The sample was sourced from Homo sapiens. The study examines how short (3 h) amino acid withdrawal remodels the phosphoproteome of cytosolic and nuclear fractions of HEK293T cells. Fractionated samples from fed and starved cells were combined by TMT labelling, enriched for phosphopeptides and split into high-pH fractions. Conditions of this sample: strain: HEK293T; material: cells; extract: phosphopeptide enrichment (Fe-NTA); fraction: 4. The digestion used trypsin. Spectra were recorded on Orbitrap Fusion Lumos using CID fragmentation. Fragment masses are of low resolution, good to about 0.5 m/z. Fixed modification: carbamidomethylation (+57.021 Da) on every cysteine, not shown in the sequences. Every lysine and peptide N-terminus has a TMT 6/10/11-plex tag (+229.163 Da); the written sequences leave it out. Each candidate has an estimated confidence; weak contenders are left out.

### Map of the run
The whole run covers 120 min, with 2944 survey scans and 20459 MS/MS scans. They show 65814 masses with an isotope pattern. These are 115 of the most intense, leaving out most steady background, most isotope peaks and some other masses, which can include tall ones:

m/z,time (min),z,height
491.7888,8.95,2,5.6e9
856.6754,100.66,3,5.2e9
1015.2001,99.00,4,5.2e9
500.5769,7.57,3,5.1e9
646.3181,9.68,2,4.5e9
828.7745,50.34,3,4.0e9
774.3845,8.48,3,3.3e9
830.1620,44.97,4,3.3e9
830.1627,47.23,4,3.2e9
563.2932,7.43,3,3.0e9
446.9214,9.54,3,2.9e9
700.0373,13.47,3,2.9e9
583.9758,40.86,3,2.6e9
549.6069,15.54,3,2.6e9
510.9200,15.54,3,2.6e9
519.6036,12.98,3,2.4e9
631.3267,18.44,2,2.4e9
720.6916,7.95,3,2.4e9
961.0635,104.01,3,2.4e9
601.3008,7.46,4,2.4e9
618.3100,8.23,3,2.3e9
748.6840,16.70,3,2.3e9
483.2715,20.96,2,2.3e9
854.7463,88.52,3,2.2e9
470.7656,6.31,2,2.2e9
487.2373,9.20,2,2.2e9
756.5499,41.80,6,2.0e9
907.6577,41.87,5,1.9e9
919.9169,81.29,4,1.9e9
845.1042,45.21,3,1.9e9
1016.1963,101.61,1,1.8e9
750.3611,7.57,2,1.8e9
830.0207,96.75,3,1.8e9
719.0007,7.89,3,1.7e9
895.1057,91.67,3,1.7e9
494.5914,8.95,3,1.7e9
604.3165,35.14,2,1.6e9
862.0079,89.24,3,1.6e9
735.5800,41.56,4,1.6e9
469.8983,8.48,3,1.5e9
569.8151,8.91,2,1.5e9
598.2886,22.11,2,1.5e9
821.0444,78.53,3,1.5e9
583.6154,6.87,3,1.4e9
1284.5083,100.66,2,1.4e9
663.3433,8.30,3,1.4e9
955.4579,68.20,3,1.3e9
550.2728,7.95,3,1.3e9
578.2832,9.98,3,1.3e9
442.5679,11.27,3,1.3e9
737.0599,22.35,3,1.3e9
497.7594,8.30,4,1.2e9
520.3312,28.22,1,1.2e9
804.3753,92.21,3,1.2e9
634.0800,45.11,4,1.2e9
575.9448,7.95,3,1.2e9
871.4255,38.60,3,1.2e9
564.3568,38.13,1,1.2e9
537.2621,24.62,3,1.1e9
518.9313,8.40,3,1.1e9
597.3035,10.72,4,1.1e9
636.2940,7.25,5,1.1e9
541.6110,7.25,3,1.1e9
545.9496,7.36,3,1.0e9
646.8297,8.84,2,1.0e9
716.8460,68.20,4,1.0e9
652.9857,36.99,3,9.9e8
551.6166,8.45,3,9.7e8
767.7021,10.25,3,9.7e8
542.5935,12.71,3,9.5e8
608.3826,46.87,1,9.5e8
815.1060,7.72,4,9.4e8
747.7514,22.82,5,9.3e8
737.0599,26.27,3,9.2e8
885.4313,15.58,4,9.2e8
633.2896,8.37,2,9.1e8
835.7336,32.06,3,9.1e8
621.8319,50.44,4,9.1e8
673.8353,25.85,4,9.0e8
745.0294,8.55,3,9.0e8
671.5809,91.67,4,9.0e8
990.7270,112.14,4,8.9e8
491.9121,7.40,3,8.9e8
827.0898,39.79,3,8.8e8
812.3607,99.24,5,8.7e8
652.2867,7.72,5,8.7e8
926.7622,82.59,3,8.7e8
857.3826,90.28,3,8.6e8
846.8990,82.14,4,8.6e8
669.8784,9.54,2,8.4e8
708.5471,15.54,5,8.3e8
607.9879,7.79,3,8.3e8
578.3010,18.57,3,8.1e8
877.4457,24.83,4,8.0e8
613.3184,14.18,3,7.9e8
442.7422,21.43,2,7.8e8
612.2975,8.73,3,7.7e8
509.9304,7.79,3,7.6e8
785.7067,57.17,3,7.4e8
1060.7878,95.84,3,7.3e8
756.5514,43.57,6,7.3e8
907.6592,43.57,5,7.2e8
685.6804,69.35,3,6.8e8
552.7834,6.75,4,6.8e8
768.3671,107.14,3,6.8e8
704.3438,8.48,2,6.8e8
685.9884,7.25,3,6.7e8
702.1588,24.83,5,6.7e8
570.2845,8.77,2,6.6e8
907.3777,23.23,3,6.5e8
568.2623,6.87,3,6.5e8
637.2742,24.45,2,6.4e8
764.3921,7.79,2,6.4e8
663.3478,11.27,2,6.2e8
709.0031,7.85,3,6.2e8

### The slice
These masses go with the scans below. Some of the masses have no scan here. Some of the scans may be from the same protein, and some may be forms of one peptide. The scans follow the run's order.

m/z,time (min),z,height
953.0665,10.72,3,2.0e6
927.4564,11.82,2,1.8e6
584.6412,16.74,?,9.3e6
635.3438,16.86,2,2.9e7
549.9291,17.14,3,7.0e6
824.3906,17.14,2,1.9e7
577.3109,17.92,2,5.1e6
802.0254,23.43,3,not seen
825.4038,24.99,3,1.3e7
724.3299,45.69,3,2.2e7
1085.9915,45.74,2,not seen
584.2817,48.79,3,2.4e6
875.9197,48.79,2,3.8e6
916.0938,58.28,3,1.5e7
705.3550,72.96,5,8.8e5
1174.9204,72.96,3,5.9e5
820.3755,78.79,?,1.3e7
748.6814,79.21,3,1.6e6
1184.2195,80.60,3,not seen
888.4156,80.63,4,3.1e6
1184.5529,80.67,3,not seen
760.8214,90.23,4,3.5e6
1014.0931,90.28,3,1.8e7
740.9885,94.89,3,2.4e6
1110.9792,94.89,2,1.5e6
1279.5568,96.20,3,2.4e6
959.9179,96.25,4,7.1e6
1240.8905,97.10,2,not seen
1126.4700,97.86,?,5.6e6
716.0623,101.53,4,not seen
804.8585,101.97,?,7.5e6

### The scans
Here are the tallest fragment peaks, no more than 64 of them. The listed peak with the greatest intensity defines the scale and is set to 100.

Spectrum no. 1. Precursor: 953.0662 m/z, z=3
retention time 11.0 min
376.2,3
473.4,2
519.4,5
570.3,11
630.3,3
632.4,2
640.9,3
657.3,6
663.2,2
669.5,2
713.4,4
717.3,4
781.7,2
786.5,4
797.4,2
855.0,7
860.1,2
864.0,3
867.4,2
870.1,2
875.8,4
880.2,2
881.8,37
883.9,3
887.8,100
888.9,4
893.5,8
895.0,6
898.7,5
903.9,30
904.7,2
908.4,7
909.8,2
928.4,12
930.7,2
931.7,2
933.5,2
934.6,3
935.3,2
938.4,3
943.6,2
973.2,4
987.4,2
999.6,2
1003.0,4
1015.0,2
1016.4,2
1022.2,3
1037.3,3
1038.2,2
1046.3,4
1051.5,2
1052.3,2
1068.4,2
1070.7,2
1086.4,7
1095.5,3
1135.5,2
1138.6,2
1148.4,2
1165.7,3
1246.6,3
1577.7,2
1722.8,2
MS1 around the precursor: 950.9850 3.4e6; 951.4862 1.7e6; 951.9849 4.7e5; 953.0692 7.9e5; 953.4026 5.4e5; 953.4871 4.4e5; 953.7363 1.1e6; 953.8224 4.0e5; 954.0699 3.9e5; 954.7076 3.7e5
Assigned peaks: {"y1": 376.2, "y3": 570.3, "y4": 657.3, "y8(2+)": 519.4, "y10(2+)": 640.9, "y12(2+)": 781.7, "b4": 630.3, "b5": 717.3, "b8": 928.4, "b9": 999.6, "y21-H3PO4(2+)": 1165.7, "b10-H3PO4": 1068.4, "b10-H2O": 1148.4, "b15-H3PO4": 1722.8, "b18-H3PO4(2+)": 987.4, "b20-H3PO4(2+)": 1095.5}
Leading candidate: AEAESPGGAS(+79.97)ES(+79.97)DQDGGHESPPK [firm, 98%]
From: Paraneoplastic antigen-like protein 8A (PNMA8A, Q86V59)

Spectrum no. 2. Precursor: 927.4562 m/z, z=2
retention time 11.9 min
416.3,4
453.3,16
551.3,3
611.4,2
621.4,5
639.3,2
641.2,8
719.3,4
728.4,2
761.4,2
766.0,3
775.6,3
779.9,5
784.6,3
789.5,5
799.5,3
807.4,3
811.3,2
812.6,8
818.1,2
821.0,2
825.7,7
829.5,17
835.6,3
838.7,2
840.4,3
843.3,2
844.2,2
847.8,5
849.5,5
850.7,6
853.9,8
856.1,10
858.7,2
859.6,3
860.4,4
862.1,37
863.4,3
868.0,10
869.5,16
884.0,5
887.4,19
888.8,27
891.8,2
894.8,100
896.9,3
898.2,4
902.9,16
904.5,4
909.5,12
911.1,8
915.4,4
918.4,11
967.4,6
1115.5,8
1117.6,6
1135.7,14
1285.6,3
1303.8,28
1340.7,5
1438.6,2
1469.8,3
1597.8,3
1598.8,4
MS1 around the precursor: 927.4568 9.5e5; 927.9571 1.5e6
Assigned peaks: {"y4": 416.3, "y6": 641.2, "y7": 728.4, "y12": 1135.7, "y14": 1303.8, "b3": 551.3, "b5": 719.3, "b7": 887.4, "b13": 1438.6, "y12-H2O": 1117.6, "y14-H2O": 1285.6, "y16-H3PO4": 1469.8, "b3-H3PO4": 453.3, "b5-H3PO4": 621.4, "b7-H3PO4": 789.5, "b7-H2O": 869.5, "b11-H3PO4": 1115.5, "b13-H3PO4": 1340.7, "p-H2O(2+)": 918.4}
Leading candidate: GPS(+79.97)PAPAPAASPQPGSR [firm, 99%]
From: Zinc finger protein ZFPM1 (ZFPM1, Q8IX07)

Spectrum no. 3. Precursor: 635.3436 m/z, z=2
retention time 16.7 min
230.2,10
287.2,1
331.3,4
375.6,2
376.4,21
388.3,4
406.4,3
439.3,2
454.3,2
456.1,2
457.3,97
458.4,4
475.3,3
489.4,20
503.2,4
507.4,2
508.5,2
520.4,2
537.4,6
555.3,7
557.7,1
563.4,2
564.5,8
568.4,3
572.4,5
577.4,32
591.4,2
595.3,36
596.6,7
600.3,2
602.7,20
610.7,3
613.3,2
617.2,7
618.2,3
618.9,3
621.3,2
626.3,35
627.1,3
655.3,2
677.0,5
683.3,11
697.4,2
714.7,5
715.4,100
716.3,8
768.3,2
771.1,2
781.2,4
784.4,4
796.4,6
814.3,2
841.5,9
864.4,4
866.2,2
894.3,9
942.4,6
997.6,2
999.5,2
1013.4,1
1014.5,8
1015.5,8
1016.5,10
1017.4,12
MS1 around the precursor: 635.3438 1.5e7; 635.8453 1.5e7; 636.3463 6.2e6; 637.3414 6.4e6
Assigned peaks: {"y1": 376.4, "y2": 489.4, "y4": 715.4, "b1": 331.3, "b2": 388.3, "b3": 555.3, "b5": 781.2, "b6": 894.3, "y4-H2O": 697.4, "y5-H3PO4": 784.4, "y5-H2O": 864.4, "y6-H3PO4": 841.5, "b3-H3PO4": 457.3, "b3-H2O": 537.4, "b5-H3PO4": 683.3, "b6-H3PO4": 796.4, "p-H2O(2+)": 626.3, "b3-H3PO4 M+1": 458.4, "y4 M+1": 716.3}
Leading candidate: TGS(+79.97)PEIK [firm, 99%]
From: Histone-lysine N-methyltransferase NSD3 (NSD3, Q9BZ95)

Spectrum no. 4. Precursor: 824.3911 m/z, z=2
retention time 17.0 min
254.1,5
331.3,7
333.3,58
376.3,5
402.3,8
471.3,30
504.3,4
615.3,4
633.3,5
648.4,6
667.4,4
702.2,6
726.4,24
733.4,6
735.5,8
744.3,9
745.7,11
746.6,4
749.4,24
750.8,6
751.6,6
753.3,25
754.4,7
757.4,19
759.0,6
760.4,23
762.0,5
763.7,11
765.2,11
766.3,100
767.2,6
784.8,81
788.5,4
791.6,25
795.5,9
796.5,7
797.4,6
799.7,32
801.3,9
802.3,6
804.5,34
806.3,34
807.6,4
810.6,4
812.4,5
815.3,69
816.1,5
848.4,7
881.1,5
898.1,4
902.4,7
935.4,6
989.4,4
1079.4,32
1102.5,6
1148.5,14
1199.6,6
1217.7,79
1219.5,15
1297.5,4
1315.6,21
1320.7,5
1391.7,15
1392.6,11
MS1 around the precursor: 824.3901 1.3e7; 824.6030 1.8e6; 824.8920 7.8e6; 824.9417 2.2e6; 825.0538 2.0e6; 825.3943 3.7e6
Assigned peaks: {"y3": 333.3, "y6": 648.4, "y7": 749.4, "y8": 848.4, "y9": 935.4, "y11": 1079.4, "b1": 331.3, "b2": 402.3, "b11": 1315.6, "y12-H3PO4": 1148.5, "y13-H3PO4": 1219.5, "b3-H3PO4": 471.3, "b5-H3PO4": 615.3, "b6-H3PO4": 702.2, "b7-H3PO4": 801.3, "b8-H3PO4": 902.4, "b9-H3PO4": 989.4, "b10-H3PO4": 1102.5, "b11-H3PO4": 1217.7, "b11-H2O": 1297.5, "p-H2O(2+)": 815.3, "b7-H3PO4 M+1": 802.3}
Leading candidate: TAS(+79.97)GSSVTSLDGTR [good, 85%] / TASGS(+79.97)SVTSLDGTR [speculative, 5%] / TASGSS(+79.97)VTSLDGTR [speculative, 5%]
From: Protein NDRG1 (NDRG1, Q92597)

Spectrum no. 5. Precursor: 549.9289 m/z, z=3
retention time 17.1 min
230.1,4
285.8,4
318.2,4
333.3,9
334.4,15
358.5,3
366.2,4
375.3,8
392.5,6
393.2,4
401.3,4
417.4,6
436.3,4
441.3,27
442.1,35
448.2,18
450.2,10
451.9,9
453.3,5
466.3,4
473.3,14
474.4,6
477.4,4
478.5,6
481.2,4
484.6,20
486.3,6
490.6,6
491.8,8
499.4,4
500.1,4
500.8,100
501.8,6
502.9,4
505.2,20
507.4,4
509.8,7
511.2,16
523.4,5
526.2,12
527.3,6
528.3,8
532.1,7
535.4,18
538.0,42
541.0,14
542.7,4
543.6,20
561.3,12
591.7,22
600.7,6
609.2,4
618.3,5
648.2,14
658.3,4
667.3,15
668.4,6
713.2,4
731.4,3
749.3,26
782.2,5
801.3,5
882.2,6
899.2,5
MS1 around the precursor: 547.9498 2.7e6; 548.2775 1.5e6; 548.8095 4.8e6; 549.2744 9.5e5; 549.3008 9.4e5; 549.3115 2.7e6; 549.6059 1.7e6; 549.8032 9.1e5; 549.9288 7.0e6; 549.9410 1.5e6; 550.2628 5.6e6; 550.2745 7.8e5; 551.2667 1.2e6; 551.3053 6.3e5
Assigned peaks: {"y3": 333.3, "y4": 448.2, "y5": 561.3, "y6": 648.2, "y7": 749.3, "y7(2+)": 375.3, "b5": 713.2, "b7(2+)": 450.2, "b8(2+)": 500.8, "b4-H3PO4": 528.3, "b7-H2O(2+)": 441.3, "b8-H3PO4(2+)": 451.9, "b9-H2O(2+)": 535.4, "b10-H2O(2+)": 591.7}
Leading candidate: TAS(+79.97)GSSVTSLDGTR [tentative, 45%] / TASGS(+79.97)SVTSLDGTR [speculative, 30%] / T(+79.97)ASGSSVTSLDGTR [speculative, 15%] / TASGSS(+79.97)VTSLDGTR [speculative, 5%]
From: Protein NDRG1 (NDRG1, Q92597)

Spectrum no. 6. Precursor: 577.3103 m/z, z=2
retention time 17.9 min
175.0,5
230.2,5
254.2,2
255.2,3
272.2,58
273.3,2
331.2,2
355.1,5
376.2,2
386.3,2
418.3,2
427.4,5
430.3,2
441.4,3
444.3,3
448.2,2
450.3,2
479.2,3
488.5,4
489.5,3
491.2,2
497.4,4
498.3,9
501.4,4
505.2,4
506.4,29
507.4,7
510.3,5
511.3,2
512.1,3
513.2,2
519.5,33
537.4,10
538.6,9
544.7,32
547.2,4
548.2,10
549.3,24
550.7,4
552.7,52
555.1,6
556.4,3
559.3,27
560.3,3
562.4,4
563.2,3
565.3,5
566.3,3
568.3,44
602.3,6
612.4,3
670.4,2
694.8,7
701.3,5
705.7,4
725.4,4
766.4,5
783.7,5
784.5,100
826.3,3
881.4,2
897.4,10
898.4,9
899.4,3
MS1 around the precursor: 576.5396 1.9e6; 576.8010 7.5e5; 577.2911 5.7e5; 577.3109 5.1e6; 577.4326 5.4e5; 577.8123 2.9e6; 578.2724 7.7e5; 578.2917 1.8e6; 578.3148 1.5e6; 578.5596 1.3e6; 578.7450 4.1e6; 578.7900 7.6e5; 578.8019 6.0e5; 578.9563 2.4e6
Assigned peaks: {"y1": 175.0, "y2": 272.2, "y4": 552.7, "b1": 331.2, "b2": 444.3, "b3": 501.4, "b4": 602.3, "b5": 701.3, "y2-H2O": 254.2, "y2-NH3": 255.2, "y3-H3PO4": 355.1, "y6-H3PO4": 612.4, "y7-H3PO4": 725.4, "b6-H3PO4": 784.5, "p-H2O(2+)": 568.3}
Leading candidate: TLGTVT(+79.97)PR [firm, 99%]
From: Cyclin-dependent kinase 2-interacting protein (CINP, Q9BW66)

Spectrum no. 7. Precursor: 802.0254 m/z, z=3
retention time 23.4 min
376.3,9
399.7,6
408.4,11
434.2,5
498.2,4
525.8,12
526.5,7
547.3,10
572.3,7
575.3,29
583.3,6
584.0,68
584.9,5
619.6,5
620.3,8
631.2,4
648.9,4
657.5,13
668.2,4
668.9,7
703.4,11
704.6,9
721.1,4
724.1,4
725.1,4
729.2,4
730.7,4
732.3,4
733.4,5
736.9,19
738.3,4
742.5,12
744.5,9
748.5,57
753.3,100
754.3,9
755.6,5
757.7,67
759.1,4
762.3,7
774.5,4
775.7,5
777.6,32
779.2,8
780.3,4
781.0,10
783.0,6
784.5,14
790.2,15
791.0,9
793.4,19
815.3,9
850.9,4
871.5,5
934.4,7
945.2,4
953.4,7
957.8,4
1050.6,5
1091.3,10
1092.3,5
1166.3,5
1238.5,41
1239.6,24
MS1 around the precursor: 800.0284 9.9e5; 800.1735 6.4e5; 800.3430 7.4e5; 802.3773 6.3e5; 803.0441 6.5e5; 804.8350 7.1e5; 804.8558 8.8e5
Assigned peaks: {"y1": 376.3, "y3": 547.3, "y6": 815.3, "y6(2+)": 408.4, "y9": 1166.3, "y9(2+)": 584.0, "y10(2+)": 657.5, "b4": 631.2, "b5": 732.3, "b8": 1091.3, "b9": 1238.5, "b8 M+1": 1092.3, "b9 M+1": 1239.6}
Leading candidate: EGNTTEDDFPSS(+79.97)PGNGNK [good, 85%] / EGNTTEDDFPS(+79.97)SPGNGNK [speculative, 5%]
From: Pre-mRNA-splicing regulator WTAP (WTAP, Q15007)

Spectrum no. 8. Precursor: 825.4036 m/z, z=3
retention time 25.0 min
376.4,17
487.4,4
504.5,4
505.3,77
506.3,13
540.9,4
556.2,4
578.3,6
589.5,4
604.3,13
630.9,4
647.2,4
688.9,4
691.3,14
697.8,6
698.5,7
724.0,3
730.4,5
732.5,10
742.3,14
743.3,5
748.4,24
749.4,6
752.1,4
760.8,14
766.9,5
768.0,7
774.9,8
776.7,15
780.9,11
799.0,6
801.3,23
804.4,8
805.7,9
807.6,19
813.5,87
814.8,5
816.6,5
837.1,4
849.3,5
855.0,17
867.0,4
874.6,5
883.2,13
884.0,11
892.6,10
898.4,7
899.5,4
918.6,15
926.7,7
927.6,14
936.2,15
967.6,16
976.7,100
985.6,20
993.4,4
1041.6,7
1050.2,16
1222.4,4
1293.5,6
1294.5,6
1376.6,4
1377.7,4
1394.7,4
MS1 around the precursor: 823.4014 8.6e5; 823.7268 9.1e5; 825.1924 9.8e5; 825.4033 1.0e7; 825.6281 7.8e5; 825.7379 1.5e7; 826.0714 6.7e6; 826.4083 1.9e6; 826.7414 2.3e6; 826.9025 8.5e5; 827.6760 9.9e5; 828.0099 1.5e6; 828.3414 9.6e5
Assigned peaks: {"y1": 376.4, "y2": 505.3, "y3": 604.3, "y5": 748.4, "y8": 993.4, "y9(2+)": 540.9, "y15(2+)": 867.0, "b3": 556.2, "b5": 742.3, "b9": 1222.4, "b10": 1293.5, "b10(2+)": 647.2, "b11": 1394.7, "b11(2+)": 697.8, "b14(2+)": 813.5, "b16(2+)": 892.6, "b18(2+)": 985.6, "b19(2+)": 1050.2, "y5-H2O": 730.4, "b7-H3PO4": 898.4, "b11-H2O": 1376.6, "b11-H2O(2+)": 688.9, "b12-H2O(2+)": 732.5, "b13-H2O(2+)": 760.8, "b14-H2O(2+)": 804.4, "b15-H2O(2+)": 855.0, "b16-H2O(2+)": 883.2, "b18-H2O(2+)": 976.7, "a6": 801.3, "y4 or y12(2+)": 691.3, "y2 M+1": 506.3, "b5 M+1": 743.3, "y5 M+1": 749.4, "b7-H3PO4 M+1": 899.5, "b11-H2O M+1": 1377.7}
Leading candidate: PTQSVSS(+79.97)PEATSGSTGSVEK [fair, 80%] / PTQSVS(+79.97)SPEATSGSTGSVEK [speculative, 10%]
From: Histone-lysine N-methyltransferase NSD3 (NSD3, Q9BZ95)

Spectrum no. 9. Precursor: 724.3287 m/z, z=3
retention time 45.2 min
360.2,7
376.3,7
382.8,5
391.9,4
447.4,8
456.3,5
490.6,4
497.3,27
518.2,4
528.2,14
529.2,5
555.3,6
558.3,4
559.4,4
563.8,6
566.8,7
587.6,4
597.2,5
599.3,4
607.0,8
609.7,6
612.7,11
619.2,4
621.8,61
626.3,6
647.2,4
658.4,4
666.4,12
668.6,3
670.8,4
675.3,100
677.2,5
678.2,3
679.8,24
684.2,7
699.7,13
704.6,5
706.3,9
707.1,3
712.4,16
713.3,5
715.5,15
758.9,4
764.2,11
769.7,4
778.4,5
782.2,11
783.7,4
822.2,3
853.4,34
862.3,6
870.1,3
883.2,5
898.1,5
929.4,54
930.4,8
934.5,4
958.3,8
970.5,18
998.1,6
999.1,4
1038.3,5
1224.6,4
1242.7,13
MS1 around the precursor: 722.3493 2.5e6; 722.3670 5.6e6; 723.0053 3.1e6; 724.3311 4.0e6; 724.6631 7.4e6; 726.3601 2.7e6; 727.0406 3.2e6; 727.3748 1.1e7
Assigned peaks: {"y5": 528.2, "y7": 782.2, "y8": 883.2, "y11": 1242.7, "y11(2+)": 621.8, "b3": 555.3, "b4": 626.3, "b7": 929.4, "b16(2+)": 970.5, "y6-H3PO4": 597.2, "y7-H3PO4": 684.2, "y11-H2O(2+)": 612.7, "y7-H2O or y14-H2O(2+)": 764.2, "y5 M+1": 529.2, "b7 M+1": 930.4}
Leading candidate: VPEASSEPFDTSS(+79.97)PQAGR [good, 95%]
From: Zinc fingers and homeoboxes protein 3 (ZHX3, Q9H4I2)

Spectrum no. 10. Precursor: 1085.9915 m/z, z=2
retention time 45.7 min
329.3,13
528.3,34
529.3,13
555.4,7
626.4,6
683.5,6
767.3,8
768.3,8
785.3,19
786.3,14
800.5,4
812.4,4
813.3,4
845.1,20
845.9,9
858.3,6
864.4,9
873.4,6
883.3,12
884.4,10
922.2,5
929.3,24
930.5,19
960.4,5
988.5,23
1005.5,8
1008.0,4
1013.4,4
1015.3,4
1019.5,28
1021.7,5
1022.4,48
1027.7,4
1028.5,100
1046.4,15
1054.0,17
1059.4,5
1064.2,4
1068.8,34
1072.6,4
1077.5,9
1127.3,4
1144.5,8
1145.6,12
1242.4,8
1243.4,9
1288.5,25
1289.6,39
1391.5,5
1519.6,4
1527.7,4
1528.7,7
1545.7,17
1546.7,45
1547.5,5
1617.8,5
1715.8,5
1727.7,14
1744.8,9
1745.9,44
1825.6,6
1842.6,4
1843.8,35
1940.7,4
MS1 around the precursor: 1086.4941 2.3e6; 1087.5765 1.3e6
Same neutral mass as scan 9, in a different charge state. Recurring here: scan 9's b3, b4, b7, y5, y8 and y11.
Assigned peaks: {"y5": 528.3, "y8": 883.3, "y10": 1145.6, "y11": 1242.4, "y16": 1745.9, "y17(2+)": 922.2, "b1": 329.3, "b3": 555.4, "b4": 626.4, "b6": 800.5, "b7": 929.3, "b10": 1288.5, "y8-H3PO4": 785.3, "y10-H2O": 1127.3, "y11-H3PO4": 1144.5, "y14-H2O": 1527.7, "y14-NH3": 1528.7, "y16-H2O": 1727.7, "y16-H2O(2+)": 864.4, "y17-H3PO4": 1744.8, "b13-H3PO4 or y14": 1545.7, "y5 M+1": 529.3}
Leading candidate: VPEASSEPFDTSS(+79.97)PQAGR [fair, 75%] / VPEASSEPFDTS(+79.97)SPQAGR [speculative, 15%] / VPEASSEPFDT(+79.97)SSPQAGR [speculative, 5%]
From: Zinc fingers and homeoboxes protein 3 (ZHX3, Q9H4I2)

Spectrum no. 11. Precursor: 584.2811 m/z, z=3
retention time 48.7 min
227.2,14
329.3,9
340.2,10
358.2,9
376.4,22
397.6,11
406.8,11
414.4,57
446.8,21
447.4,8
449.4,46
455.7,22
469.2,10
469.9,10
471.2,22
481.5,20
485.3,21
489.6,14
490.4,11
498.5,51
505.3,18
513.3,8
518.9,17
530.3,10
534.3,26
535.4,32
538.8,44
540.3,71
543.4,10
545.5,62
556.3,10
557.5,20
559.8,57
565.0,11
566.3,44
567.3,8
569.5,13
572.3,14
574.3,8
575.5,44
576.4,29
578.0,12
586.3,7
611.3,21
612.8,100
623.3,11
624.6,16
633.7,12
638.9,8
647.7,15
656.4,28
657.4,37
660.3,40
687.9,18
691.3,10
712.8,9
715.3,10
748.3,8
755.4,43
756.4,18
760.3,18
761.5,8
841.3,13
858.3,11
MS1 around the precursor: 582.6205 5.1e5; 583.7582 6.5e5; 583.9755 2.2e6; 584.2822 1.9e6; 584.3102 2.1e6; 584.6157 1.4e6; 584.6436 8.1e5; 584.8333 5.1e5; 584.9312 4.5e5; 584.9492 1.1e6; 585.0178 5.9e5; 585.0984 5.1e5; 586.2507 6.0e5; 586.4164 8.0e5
Assigned peaks: {"y4": 414.4, "y5": 485.3, "y6": 586.3, "y7": 715.3, "y8(2+)": 406.8, "b2": 471.2, "b3": 657.4, "b6(2+)": 518.9, "b6-H3PO4(2+)": 469.9, "b7-H3PO4(2+)": 534.3, "b7-H2O(2+)": 574.3, "b9-H2O(2+)": 660.3, "b1 or y7(2+)": 358.2}
Leading candidate: QLWDS(+79.97)PETAPAAR [firm, 99%]
From: FH1/FH2 domain-containing protein 1 (FHOD1, Q9Y613)

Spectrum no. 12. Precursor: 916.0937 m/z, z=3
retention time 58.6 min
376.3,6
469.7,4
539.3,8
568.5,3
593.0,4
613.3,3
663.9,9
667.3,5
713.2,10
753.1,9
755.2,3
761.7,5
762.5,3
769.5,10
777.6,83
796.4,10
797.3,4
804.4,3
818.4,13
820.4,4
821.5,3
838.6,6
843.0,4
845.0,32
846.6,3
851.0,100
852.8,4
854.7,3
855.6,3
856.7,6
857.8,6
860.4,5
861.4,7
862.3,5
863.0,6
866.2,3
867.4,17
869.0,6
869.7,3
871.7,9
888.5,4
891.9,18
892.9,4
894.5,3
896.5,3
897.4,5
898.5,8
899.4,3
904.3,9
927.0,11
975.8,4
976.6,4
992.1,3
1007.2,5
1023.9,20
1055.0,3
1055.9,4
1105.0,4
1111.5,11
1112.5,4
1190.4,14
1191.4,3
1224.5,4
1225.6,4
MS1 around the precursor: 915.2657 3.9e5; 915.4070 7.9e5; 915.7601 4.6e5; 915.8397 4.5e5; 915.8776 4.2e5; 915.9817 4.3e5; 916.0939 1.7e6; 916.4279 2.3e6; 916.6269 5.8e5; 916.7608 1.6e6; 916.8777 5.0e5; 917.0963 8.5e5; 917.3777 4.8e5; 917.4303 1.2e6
Assigned peaks: {"y1": 376.3, "y2": 539.3, "y3": 667.3, "y4": 796.4, "y7": 1111.5, "y8": 1224.5, "b13(2+)": 818.4, "b4-H3PO4": 613.3, "b12-H3PO4(2+)": 713.2, "b13-H3PO4(2+)": 769.5, "b16-H3PO4(2+)": 927.0, "b12-H2O(2+) or b12-NH3(2+)": 753.1, "y4 M+1": 797.3, "y7 M+1": 1112.5}
Leading candidate: RTGS(+79.97)NIS(+79.97)GASSDISLDEQYK [speculative, 30%] / RT(+79.97)GSNIS(+79.97)GASSDISLDEQYK [speculative, 15%] / RTGS(+79.97)NISGASS(+79.97)DISLDEQYK [speculative, 10%] / RTGS(+79.97)NISGAS(+79.97)SDISLDEQYK [speculative, 10%]
From: Oxysterol-binding protein 1 (OSBP, P22059), if the peptide is right

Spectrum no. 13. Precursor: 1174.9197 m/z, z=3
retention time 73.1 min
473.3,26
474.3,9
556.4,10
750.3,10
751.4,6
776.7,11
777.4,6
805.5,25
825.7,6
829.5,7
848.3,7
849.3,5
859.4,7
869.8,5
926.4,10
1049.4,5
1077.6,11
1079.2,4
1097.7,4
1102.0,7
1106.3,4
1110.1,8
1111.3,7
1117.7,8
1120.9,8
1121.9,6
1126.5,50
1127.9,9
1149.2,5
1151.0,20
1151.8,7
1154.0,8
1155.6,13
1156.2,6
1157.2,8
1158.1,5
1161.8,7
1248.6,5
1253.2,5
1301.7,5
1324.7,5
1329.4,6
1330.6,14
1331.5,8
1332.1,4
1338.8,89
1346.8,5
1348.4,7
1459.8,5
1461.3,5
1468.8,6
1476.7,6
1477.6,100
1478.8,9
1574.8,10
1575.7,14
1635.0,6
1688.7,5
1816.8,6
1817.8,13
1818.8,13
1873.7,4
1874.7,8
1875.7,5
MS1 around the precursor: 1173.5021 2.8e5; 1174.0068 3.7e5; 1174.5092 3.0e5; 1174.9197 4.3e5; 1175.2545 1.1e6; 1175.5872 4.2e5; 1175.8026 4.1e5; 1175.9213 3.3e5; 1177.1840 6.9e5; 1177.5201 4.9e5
Assigned peaks: {"y2": 473.3, "y5": 848.3, "y10(2+)": 825.7, "b5": 829.5, "b10": 1330.6, "b12": 1574.8, "b14": 1816.8, "b15": 1873.7, "y3-H3PO4": 556.4, "y5-H3PO4": 750.3, "y10-H3PO4(2+)": 776.7, "y11-H3PO4(2+)": 805.5, "y12-H3PO4(2+)": 869.8, "y13-H3PO4(2+)": 926.4, "b23-H3PO4(2+)": 1476.7, "y2 M+1": 474.3, "b10 M+1": 1331.5}
Leading candidate: EQTLQGAEEDEDLEGPPSYKPPT(+79.97)PK [good, 90%]
From: Nectin-2 (NECTIN2, Q92692)

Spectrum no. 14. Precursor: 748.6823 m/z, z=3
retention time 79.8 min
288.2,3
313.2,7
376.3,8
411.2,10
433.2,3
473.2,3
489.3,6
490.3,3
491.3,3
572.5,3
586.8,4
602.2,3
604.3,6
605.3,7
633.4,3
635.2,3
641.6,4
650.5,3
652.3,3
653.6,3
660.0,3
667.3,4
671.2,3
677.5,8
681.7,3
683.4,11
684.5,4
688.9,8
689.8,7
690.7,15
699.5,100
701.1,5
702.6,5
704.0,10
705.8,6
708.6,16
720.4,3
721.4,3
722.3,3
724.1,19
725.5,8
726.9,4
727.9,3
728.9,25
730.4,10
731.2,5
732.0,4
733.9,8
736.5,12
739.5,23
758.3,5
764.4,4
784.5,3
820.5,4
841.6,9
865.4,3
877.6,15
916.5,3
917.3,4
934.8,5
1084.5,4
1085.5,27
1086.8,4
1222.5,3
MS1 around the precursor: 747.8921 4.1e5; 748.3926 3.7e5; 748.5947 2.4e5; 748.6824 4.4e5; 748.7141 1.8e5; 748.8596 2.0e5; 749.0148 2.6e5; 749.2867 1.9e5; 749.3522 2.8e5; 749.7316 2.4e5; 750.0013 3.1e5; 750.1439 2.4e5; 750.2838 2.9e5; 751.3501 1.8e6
Assigned peaks: {"y1": 376.3, "y2": 489.3, "y3": 604.3, "y8(2+)": 602.2, "y10(2+)": 721.4, "b9(2+)": 633.4, "b10(2+)": 690.7, "b11(2+)": 764.4, "y4-H2O": 699.5}
Leading candidate: RNSSEAS(+79.97)S(+79.97)GDFLDLK [speculative, 30%] / RNS(+79.97)SEASS(+79.97)GDFLDLK [speculative, 30%] / RNS(+79.97)SEAS(+79.97)SGDFLDLK [speculative, 15%] / RNSS(+79.97)EASS(+79.97)GDFLDLK [speculative, 10%]
From: Jupiter microtubule associated homolog 1 (JPT1, Q9UK76)

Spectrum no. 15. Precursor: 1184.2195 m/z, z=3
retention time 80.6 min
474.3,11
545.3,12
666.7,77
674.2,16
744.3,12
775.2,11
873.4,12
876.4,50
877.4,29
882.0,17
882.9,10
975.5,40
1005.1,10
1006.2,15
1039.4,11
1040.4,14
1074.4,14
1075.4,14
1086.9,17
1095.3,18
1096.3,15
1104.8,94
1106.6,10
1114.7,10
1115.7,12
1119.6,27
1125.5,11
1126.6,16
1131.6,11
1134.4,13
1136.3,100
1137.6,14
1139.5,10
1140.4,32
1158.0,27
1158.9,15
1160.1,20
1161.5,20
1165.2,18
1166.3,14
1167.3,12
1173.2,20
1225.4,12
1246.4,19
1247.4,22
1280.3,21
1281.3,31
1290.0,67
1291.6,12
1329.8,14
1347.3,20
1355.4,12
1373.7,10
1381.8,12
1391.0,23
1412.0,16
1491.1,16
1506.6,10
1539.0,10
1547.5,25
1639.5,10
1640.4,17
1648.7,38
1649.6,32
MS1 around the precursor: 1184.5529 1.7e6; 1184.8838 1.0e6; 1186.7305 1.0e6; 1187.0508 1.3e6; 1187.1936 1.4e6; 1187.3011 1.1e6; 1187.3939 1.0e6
Assigned peaks: {"y6": 744.3, "y7": 873.4, "y9(2+)": 666.7, "y13(2+)": 882.0, "y15(2+)": 975.5, "y18(2+)": 1161.5, "y25(2+)": 1539.0, "b2": 474.3, "b3": 545.3, "b4": 674.2, "b6": 876.4, "b8-H3PO4": 1074.4, "b9-H3PO4": 1131.6, "b10-H3PO4": 1246.4, "b19-H2O(2+)": 1280.3, "b21-H3PO4(2+)": 1355.4, "b22-H3PO4(2+)": 1412.0, "b6 M+1": 877.4}
Leading candidate: MLAESDES(+79.97)GDEESVSQTDKTELQNTLR [good, 85%] / MLAESDESGDEES(+79.97)VSQTDKTELQNTLR [speculative, 5%]
From: Oxysterol-binding protein 1 (OSBP, P22059)

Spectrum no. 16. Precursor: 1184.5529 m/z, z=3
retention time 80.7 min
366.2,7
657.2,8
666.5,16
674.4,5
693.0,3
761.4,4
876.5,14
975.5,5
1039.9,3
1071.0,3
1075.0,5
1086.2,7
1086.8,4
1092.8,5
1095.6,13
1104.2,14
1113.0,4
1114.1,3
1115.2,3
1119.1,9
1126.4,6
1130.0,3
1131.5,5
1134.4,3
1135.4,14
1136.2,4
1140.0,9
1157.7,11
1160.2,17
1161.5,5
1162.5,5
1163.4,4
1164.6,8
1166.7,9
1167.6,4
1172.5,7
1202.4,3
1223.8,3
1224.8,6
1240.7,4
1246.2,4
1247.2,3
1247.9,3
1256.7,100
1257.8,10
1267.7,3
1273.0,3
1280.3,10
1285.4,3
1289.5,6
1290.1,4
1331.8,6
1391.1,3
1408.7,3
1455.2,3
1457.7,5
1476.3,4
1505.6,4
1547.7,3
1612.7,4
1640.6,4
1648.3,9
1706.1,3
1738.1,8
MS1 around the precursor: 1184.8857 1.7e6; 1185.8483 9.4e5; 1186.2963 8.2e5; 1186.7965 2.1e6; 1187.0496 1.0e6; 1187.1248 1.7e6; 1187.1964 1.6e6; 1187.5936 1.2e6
Assigned peaks: {"y9": 1331.8, "y9(2+)": 666.5, "y11": 1547.7, "y17(2+)": 1104.2, "b4": 674.4, "b5": 761.4, "b6": 876.5, "b8": 1172.5, "y20-H3PO4(2+)": 1224.8, "b9-H3PO4": 1131.5, "b19-H2O(2+)": 1280.3, "y17-NH3(2+) or y17-H2O(2+)": 1095.6}
Leading candidate: MLAESDES(+79.97)GDEESVSQTDKTELQNTLR as its M+1 isotope [fair, 80%]
From: Oxysterol-binding protein 1 (OSBP, P22059), if the peptide is right

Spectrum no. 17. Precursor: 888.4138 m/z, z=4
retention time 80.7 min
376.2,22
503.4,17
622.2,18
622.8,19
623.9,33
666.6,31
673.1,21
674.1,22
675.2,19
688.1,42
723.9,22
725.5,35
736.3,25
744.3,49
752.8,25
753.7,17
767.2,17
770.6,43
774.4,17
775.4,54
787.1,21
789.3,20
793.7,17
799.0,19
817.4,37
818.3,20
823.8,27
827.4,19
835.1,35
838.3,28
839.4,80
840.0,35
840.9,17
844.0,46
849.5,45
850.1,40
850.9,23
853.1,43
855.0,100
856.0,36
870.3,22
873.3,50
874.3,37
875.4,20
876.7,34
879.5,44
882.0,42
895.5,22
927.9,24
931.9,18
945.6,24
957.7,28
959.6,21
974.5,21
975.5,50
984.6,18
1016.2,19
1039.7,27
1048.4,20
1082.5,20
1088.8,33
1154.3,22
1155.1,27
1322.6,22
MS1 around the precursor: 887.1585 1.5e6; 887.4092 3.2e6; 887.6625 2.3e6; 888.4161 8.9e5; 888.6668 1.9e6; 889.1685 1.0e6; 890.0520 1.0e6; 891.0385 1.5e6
Assigned peaks: {"y4": 503.4, "y6": 744.3, "y7": 873.3, "y8": 974.5, "y9(2+)": 666.6, "y10(2+)": 723.9, "y13(2+)": 882.0, "y14(2+)": 931.9, "y16(2+)": 1039.7}
Leading candidate: MLAES(+79.97)DESGDEESVSQTDKTELQNTLR [tentative, 50%] / MLAESDES(+79.97)GDEESVSQTDKTELQNTLR [tentative, 50%]
From: Oxysterol-binding protein 1 (OSBP, P22059)

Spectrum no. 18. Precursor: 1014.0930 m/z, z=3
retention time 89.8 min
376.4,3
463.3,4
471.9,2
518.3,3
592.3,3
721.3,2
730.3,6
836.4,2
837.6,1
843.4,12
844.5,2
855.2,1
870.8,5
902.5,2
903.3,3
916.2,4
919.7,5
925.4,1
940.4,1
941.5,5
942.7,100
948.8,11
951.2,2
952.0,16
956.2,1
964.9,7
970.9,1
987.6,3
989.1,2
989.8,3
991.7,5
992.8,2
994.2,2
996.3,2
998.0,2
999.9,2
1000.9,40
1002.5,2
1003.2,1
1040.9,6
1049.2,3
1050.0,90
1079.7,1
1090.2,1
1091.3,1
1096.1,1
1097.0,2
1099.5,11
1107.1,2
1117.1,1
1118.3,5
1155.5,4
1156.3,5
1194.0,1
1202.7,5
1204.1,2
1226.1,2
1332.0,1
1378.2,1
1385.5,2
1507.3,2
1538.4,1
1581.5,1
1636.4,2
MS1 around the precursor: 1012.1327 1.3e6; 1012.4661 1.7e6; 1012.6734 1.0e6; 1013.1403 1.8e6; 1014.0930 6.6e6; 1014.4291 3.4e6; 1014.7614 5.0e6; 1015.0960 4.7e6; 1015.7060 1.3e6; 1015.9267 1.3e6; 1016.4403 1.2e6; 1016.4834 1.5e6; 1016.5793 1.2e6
Assigned peaks: {"y1": 376.4, "y2": 463.3, "y3": 592.3, "y7": 1118.3, "y13(2+)": 919.7, "y15(2+)": 1050.0, "y16(2+)": 1099.5, "b6": 843.4, "b7": 942.7, "b9": 1202.7, "y13-H3PO4(2+)": 870.8, "y14-H3PO4(2+)": 952.0, "y15-H2O(2+)": 1040.9, "y15-H3PO4(2+) or y14(2+)": 1000.9, "b6 M+1": 844.5}
Leading candidate: LNSSVLVPYGAES(+79.97)S(+79.97)EDS(+79.97)DEESK [good, 90%]
From: Ubiquitin carboxyl-terminal hydrolase 42 (USP42, Q9H9J4)

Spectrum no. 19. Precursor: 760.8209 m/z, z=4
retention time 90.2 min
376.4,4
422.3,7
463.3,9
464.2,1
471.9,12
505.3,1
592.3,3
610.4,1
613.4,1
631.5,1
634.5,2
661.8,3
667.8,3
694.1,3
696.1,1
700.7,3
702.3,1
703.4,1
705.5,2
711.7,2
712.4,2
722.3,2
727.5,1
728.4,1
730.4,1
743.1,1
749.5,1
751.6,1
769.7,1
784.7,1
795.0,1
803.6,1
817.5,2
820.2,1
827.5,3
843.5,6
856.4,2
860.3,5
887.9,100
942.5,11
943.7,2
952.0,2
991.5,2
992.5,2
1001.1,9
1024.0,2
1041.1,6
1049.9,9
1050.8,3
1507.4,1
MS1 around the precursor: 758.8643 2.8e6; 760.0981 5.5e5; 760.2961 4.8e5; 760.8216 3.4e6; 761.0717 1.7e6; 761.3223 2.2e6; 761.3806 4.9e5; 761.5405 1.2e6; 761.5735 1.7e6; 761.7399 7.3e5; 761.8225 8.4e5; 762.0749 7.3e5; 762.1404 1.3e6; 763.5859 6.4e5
Assigned peaks: {"y1": 376.4, "y2": 463.3, "y3": 592.3, "y9(2+)": 667.8, "y15(2+)": 1049.9, "b6": 843.5, "b6(2+)": 422.3, "b7": 942.5, "b7(2+)": 471.9, "y14-H2O(2+)": 992.5, "y15-H3PO4(2+)": 1001.1, "b5-H2O": 712.4, "y2 M+1": 464.2}
Leading candidate: LNSSVLVPY(+79.97)GAES(+79.97)S(+79.97)EDSDEESK [speculative, 25%] / LNSSVLVPY(+79.97)GAES(+79.97)SEDS(+79.97)DEESK [speculative, 20%] / LNSSVLVPYGAES(+79.97)S(+79.97)EDS(+79.97)DEESK [speculative, 20%] / LNSSVLVPY(+79.97)GAESS(+79.97)EDS(+79.97)DEESK [speculative, 15%]
From: Ubiquitin carboxyl-terminal hydrolase 42 (USP42, Q9H9J4)

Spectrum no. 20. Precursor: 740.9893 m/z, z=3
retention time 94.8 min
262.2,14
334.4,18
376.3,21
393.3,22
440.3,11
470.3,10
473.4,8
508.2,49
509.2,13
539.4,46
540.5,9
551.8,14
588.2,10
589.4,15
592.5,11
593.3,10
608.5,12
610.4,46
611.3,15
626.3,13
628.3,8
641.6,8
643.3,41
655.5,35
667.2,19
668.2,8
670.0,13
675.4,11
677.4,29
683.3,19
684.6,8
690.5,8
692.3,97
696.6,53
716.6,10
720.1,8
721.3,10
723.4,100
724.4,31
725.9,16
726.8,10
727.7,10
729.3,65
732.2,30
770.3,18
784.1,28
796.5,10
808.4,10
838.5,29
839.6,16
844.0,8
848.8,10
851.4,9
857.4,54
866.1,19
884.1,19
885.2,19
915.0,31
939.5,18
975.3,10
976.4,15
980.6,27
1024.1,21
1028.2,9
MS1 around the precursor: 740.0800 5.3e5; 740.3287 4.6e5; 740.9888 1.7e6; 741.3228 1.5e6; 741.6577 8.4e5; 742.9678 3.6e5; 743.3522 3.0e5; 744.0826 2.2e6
Assigned peaks: {"y2": 262.2, "y3": 393.3, "y4": 508.2, "y5": 655.5, "y6": 770.3, "y7": 885.2, "y10(2+)": 641.6, "y11(2+)": 692.3, "b2": 440.3, "b3": 539.4, "b4": 610.4, "b5": 723.4, "b6": 838.5, "b7": 939.5, "b12(2+)": 784.1, "b13(2+)": 857.4, "b14(2+)": 915.0, "b15(2+)": 980.6, "b16(2+)": 1024.1, "y11-H3PO4(2+)": 643.3, "b11-H3PO4(2+)": 677.4, "b13-H3PO4(2+)": 808.4, "b14-H3PO4(2+)": 866.1, "y4 M+1": 509.2, "b3 M+1": 540.5, "b5 M+1": 724.4, "b6 M+1": 839.6}
Leading candidate: PLVALDTDS(+79.97)DDDFDMSR [firm, 98%]
From: Protein FAM219A (FAM219A, Q8IW50)

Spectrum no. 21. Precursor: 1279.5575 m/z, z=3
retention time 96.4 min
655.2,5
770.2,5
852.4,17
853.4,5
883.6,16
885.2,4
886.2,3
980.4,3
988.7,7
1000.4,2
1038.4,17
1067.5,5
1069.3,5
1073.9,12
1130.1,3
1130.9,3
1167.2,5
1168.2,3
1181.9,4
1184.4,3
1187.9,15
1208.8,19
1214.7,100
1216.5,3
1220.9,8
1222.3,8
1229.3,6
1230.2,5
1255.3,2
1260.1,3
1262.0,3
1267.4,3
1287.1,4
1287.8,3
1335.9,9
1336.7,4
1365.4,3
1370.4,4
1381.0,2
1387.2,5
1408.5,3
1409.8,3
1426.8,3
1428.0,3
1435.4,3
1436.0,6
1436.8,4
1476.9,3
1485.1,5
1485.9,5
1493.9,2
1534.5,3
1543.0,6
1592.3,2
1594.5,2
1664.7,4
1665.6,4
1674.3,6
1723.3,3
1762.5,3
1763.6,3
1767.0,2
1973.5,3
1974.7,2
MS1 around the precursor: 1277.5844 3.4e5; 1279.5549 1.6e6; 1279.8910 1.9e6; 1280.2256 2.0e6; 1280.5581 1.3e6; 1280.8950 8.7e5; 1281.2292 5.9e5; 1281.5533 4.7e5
Relative to scan 20, this peptide measures about 1615.70 Da heavier. The peaks in common include scan 20's y5, y6 and y7.
Assigned peaks: {"y5": 655.2, "y6": 770.2, "y7": 885.2, "y8": 1000.4, "y14": 1762.5, "y18(2+)": 1214.7, "b6": 852.4, "b7": 980.4, "b8": 1067.5, "b11": 1408.5, "b12(2+)": 883.6, "b14(2+)": 988.7, "b15(2+)": 1038.4, "b16(2+)": 1073.9, "b18(2+)": 1187.9, "b20(2+)": 1335.9, "y9-H3PO4": 1069.3, "y10-H3PO4": 1184.4, "y11-H3PO4": 1365.4, "y15-H3PO4": 1763.6, "b19-H3PO4(2+)": 1229.3, "b20-H3PO4(2+)": 1287.1, "b21-H3PO4(2+)": 1370.4, "b23-H3PO4(2+)": 1485.1, "b6 M+1": 853.4}
Leading candidate: GYSSLDQSPDEKPLVALDT(+79.97)DS(+79.97)DDDFDMSR [firm, 99%]
From: Protein FAM219A (FAM219A, Q8IW50)

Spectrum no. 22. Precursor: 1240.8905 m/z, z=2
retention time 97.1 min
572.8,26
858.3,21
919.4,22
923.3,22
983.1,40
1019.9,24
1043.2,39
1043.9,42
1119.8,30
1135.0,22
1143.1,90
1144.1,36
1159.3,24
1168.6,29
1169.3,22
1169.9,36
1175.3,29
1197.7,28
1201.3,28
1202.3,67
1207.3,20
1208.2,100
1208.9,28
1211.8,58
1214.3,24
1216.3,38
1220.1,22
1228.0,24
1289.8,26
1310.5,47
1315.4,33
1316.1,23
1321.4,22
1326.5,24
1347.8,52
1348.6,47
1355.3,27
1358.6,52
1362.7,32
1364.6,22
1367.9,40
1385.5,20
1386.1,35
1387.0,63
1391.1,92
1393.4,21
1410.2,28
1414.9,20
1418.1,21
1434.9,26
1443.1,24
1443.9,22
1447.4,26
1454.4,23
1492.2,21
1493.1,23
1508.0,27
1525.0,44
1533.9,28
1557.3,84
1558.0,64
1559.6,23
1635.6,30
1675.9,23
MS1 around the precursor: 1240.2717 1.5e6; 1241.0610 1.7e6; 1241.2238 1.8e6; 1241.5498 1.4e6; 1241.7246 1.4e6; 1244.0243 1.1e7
Assigned peaks: -
Leading candidate: none found

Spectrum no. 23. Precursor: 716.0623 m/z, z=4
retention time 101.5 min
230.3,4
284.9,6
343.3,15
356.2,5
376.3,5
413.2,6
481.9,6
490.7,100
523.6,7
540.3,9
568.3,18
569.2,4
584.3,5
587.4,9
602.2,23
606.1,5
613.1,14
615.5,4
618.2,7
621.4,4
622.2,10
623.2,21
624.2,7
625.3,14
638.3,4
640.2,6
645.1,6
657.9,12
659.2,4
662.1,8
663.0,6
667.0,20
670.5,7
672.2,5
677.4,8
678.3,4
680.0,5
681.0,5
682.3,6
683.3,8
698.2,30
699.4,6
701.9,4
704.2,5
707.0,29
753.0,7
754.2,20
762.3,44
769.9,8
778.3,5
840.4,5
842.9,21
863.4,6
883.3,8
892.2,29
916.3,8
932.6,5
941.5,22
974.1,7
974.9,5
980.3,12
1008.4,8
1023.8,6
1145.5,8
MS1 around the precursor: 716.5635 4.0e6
Assigned peaks: {"y6": 568.3, "y7": 625.3, "y8": 754.2, "y9": 883.3, "y10": 980.3, "y10(2+)": 490.7, "y11(2+)": 540.3, "y13(2+)": 662.1, "b3": 587.4, "b5": 863.4, "b13(2+)": 941.5, "b4-H2O": 698.2, "b11-H3PO4(2+)": 778.3, "b12-H3PO4(2+)": 842.9, "b1 or y3": 343.3, "b12(2+) or b13-H3PO4(2+)": 892.2, "b4-H2O M+1": 699.4}
Leading candidate: LFPEFDDS(+79.97)DYDEVPEEGPGAPAR [good, 95%]
From: Arf-GAP with Rho-GAP domain, ANK repeat and PH domain-containing protein 1 (ARAP1, Q96P48)

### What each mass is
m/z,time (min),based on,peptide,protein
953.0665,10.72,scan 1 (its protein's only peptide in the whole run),AEAESPGGAS(+79.97)ES(+79.97)DQDGGHESPPK,PNMA8A (rests on one peptide)
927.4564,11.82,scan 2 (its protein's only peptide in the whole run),GPS(+79.97)PAPAPAASPQPGSR,ZFPM1 (rests on one peptide)
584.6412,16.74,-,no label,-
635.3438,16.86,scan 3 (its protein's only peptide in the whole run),TGS(+79.97)PEIK,NSD3 (rests on one peptide)
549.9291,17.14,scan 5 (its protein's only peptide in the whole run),TAS(+79.97)GSSVTSLDGTR (site uncertain),NDRG1 (rests on one peptide)
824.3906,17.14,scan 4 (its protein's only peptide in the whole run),TAS(+79.97)GSSVTSLDGTR (site uncertain),NDRG1 (rests on one peptide)
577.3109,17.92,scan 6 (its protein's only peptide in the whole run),TLGTVT(+79.97)PR,CINP (rests on one peptide)
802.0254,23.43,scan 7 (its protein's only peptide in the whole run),EGNTTEDDFPSS(+79.97)PGNGNK (site uncertain),WTAP (rests on one peptide)
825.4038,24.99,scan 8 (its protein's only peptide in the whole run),PTQSVSS(+79.97)PEATSGSTGSVEK (site uncertain),NSD3 (rests on one peptide)
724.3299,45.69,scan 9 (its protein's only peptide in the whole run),VPEASSEPFDTSS(+79.97)PQAGR,ZHX3 (rests on one peptide)
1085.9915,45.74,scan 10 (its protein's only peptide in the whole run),VPEASSEPFDTSS(+79.97)PQAGR (site uncertain),ZHX3 (rests on one peptide)
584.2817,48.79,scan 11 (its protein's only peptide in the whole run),QLWDS(+79.97)PETAPAAR,FHOD1 (rests on one peptide)
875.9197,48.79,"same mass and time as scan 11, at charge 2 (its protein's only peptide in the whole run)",QLWDS(+79.97)PETAPAAR,FHOD1 (rests on one peptide)
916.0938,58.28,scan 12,RTGS(+79.97)NIS(+79.97)GASSDISLDEQYK (only a guess),"OSBP, if the peptide is right"
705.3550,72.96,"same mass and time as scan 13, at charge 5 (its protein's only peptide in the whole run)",EQTLQGAEEDEDLEGPPSYKPPT(+79.97)PK,NECTIN2 (rests on one peptide)
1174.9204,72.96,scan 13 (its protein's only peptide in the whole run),EQTLQGAEEDEDLEGPPSYKPPT(+79.97)PK,NECTIN2 (rests on one peptide)
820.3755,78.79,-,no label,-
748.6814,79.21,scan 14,RNSSEAS(+79.97)S(+79.97)GDFLDLK (site uncertain),JPT1
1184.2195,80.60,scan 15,MLAESDES(+79.97)GDEESVSQTDKTELQNTLR (site uncertain),OSBP
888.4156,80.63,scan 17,MLAES(+79.97)DESGDEESVSQTDKTELQNTLR (site uncertain),OSBP
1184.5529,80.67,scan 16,MLAESDES(+79.97)GDEESVSQTDKTELQNTLR as its M+1 isotope (uncertain),"OSBP, if the peptide is right"
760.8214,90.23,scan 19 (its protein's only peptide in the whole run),LNSSVLVPY(+79.97)GAES(+79.97)S(+79.97)EDSDEESK (site uncertain),USP42 (rests on one peptide)
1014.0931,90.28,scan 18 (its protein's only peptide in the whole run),LNSSVLVPYGAES(+79.97)S(+79.97)EDS(+79.97)DEESK,USP42 (rests on one peptide)
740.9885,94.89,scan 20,PLVALDTDS(+79.97)DDDFDMSR,FAM219A
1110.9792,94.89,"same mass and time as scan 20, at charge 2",PLVALDTDS(+79.97)DDDFDMSR,FAM219A
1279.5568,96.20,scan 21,GYSSLDQSPDEKPLVALDT(+79.97)DS(+79.97)DDDFDMSR,FAM219A
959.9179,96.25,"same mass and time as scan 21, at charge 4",GYSSLDQSPDEKPLVALDT(+79.97)DS(+79.97)DDDFDMSR,FAM219A
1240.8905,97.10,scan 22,no label,-
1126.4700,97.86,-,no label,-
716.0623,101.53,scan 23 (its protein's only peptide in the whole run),LFPEFDDS(+79.97)DYDEVPEEGPGAPAR,ARAP1 (rests on one peptide)
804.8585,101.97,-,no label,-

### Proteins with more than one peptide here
- Scans 3 and 8: 2 peptides of Histone-lysine N-methyltransferase NSD3 (NSD3, Q9BZ95). These scans cover residues 148-154 and 555-574 of its 1437 residues.
- Scans 20 and 21: 2 peptides of Protein FAM219A (FAM219A, Q8IW50). These scans cover residues 95-123 of its 185 residues.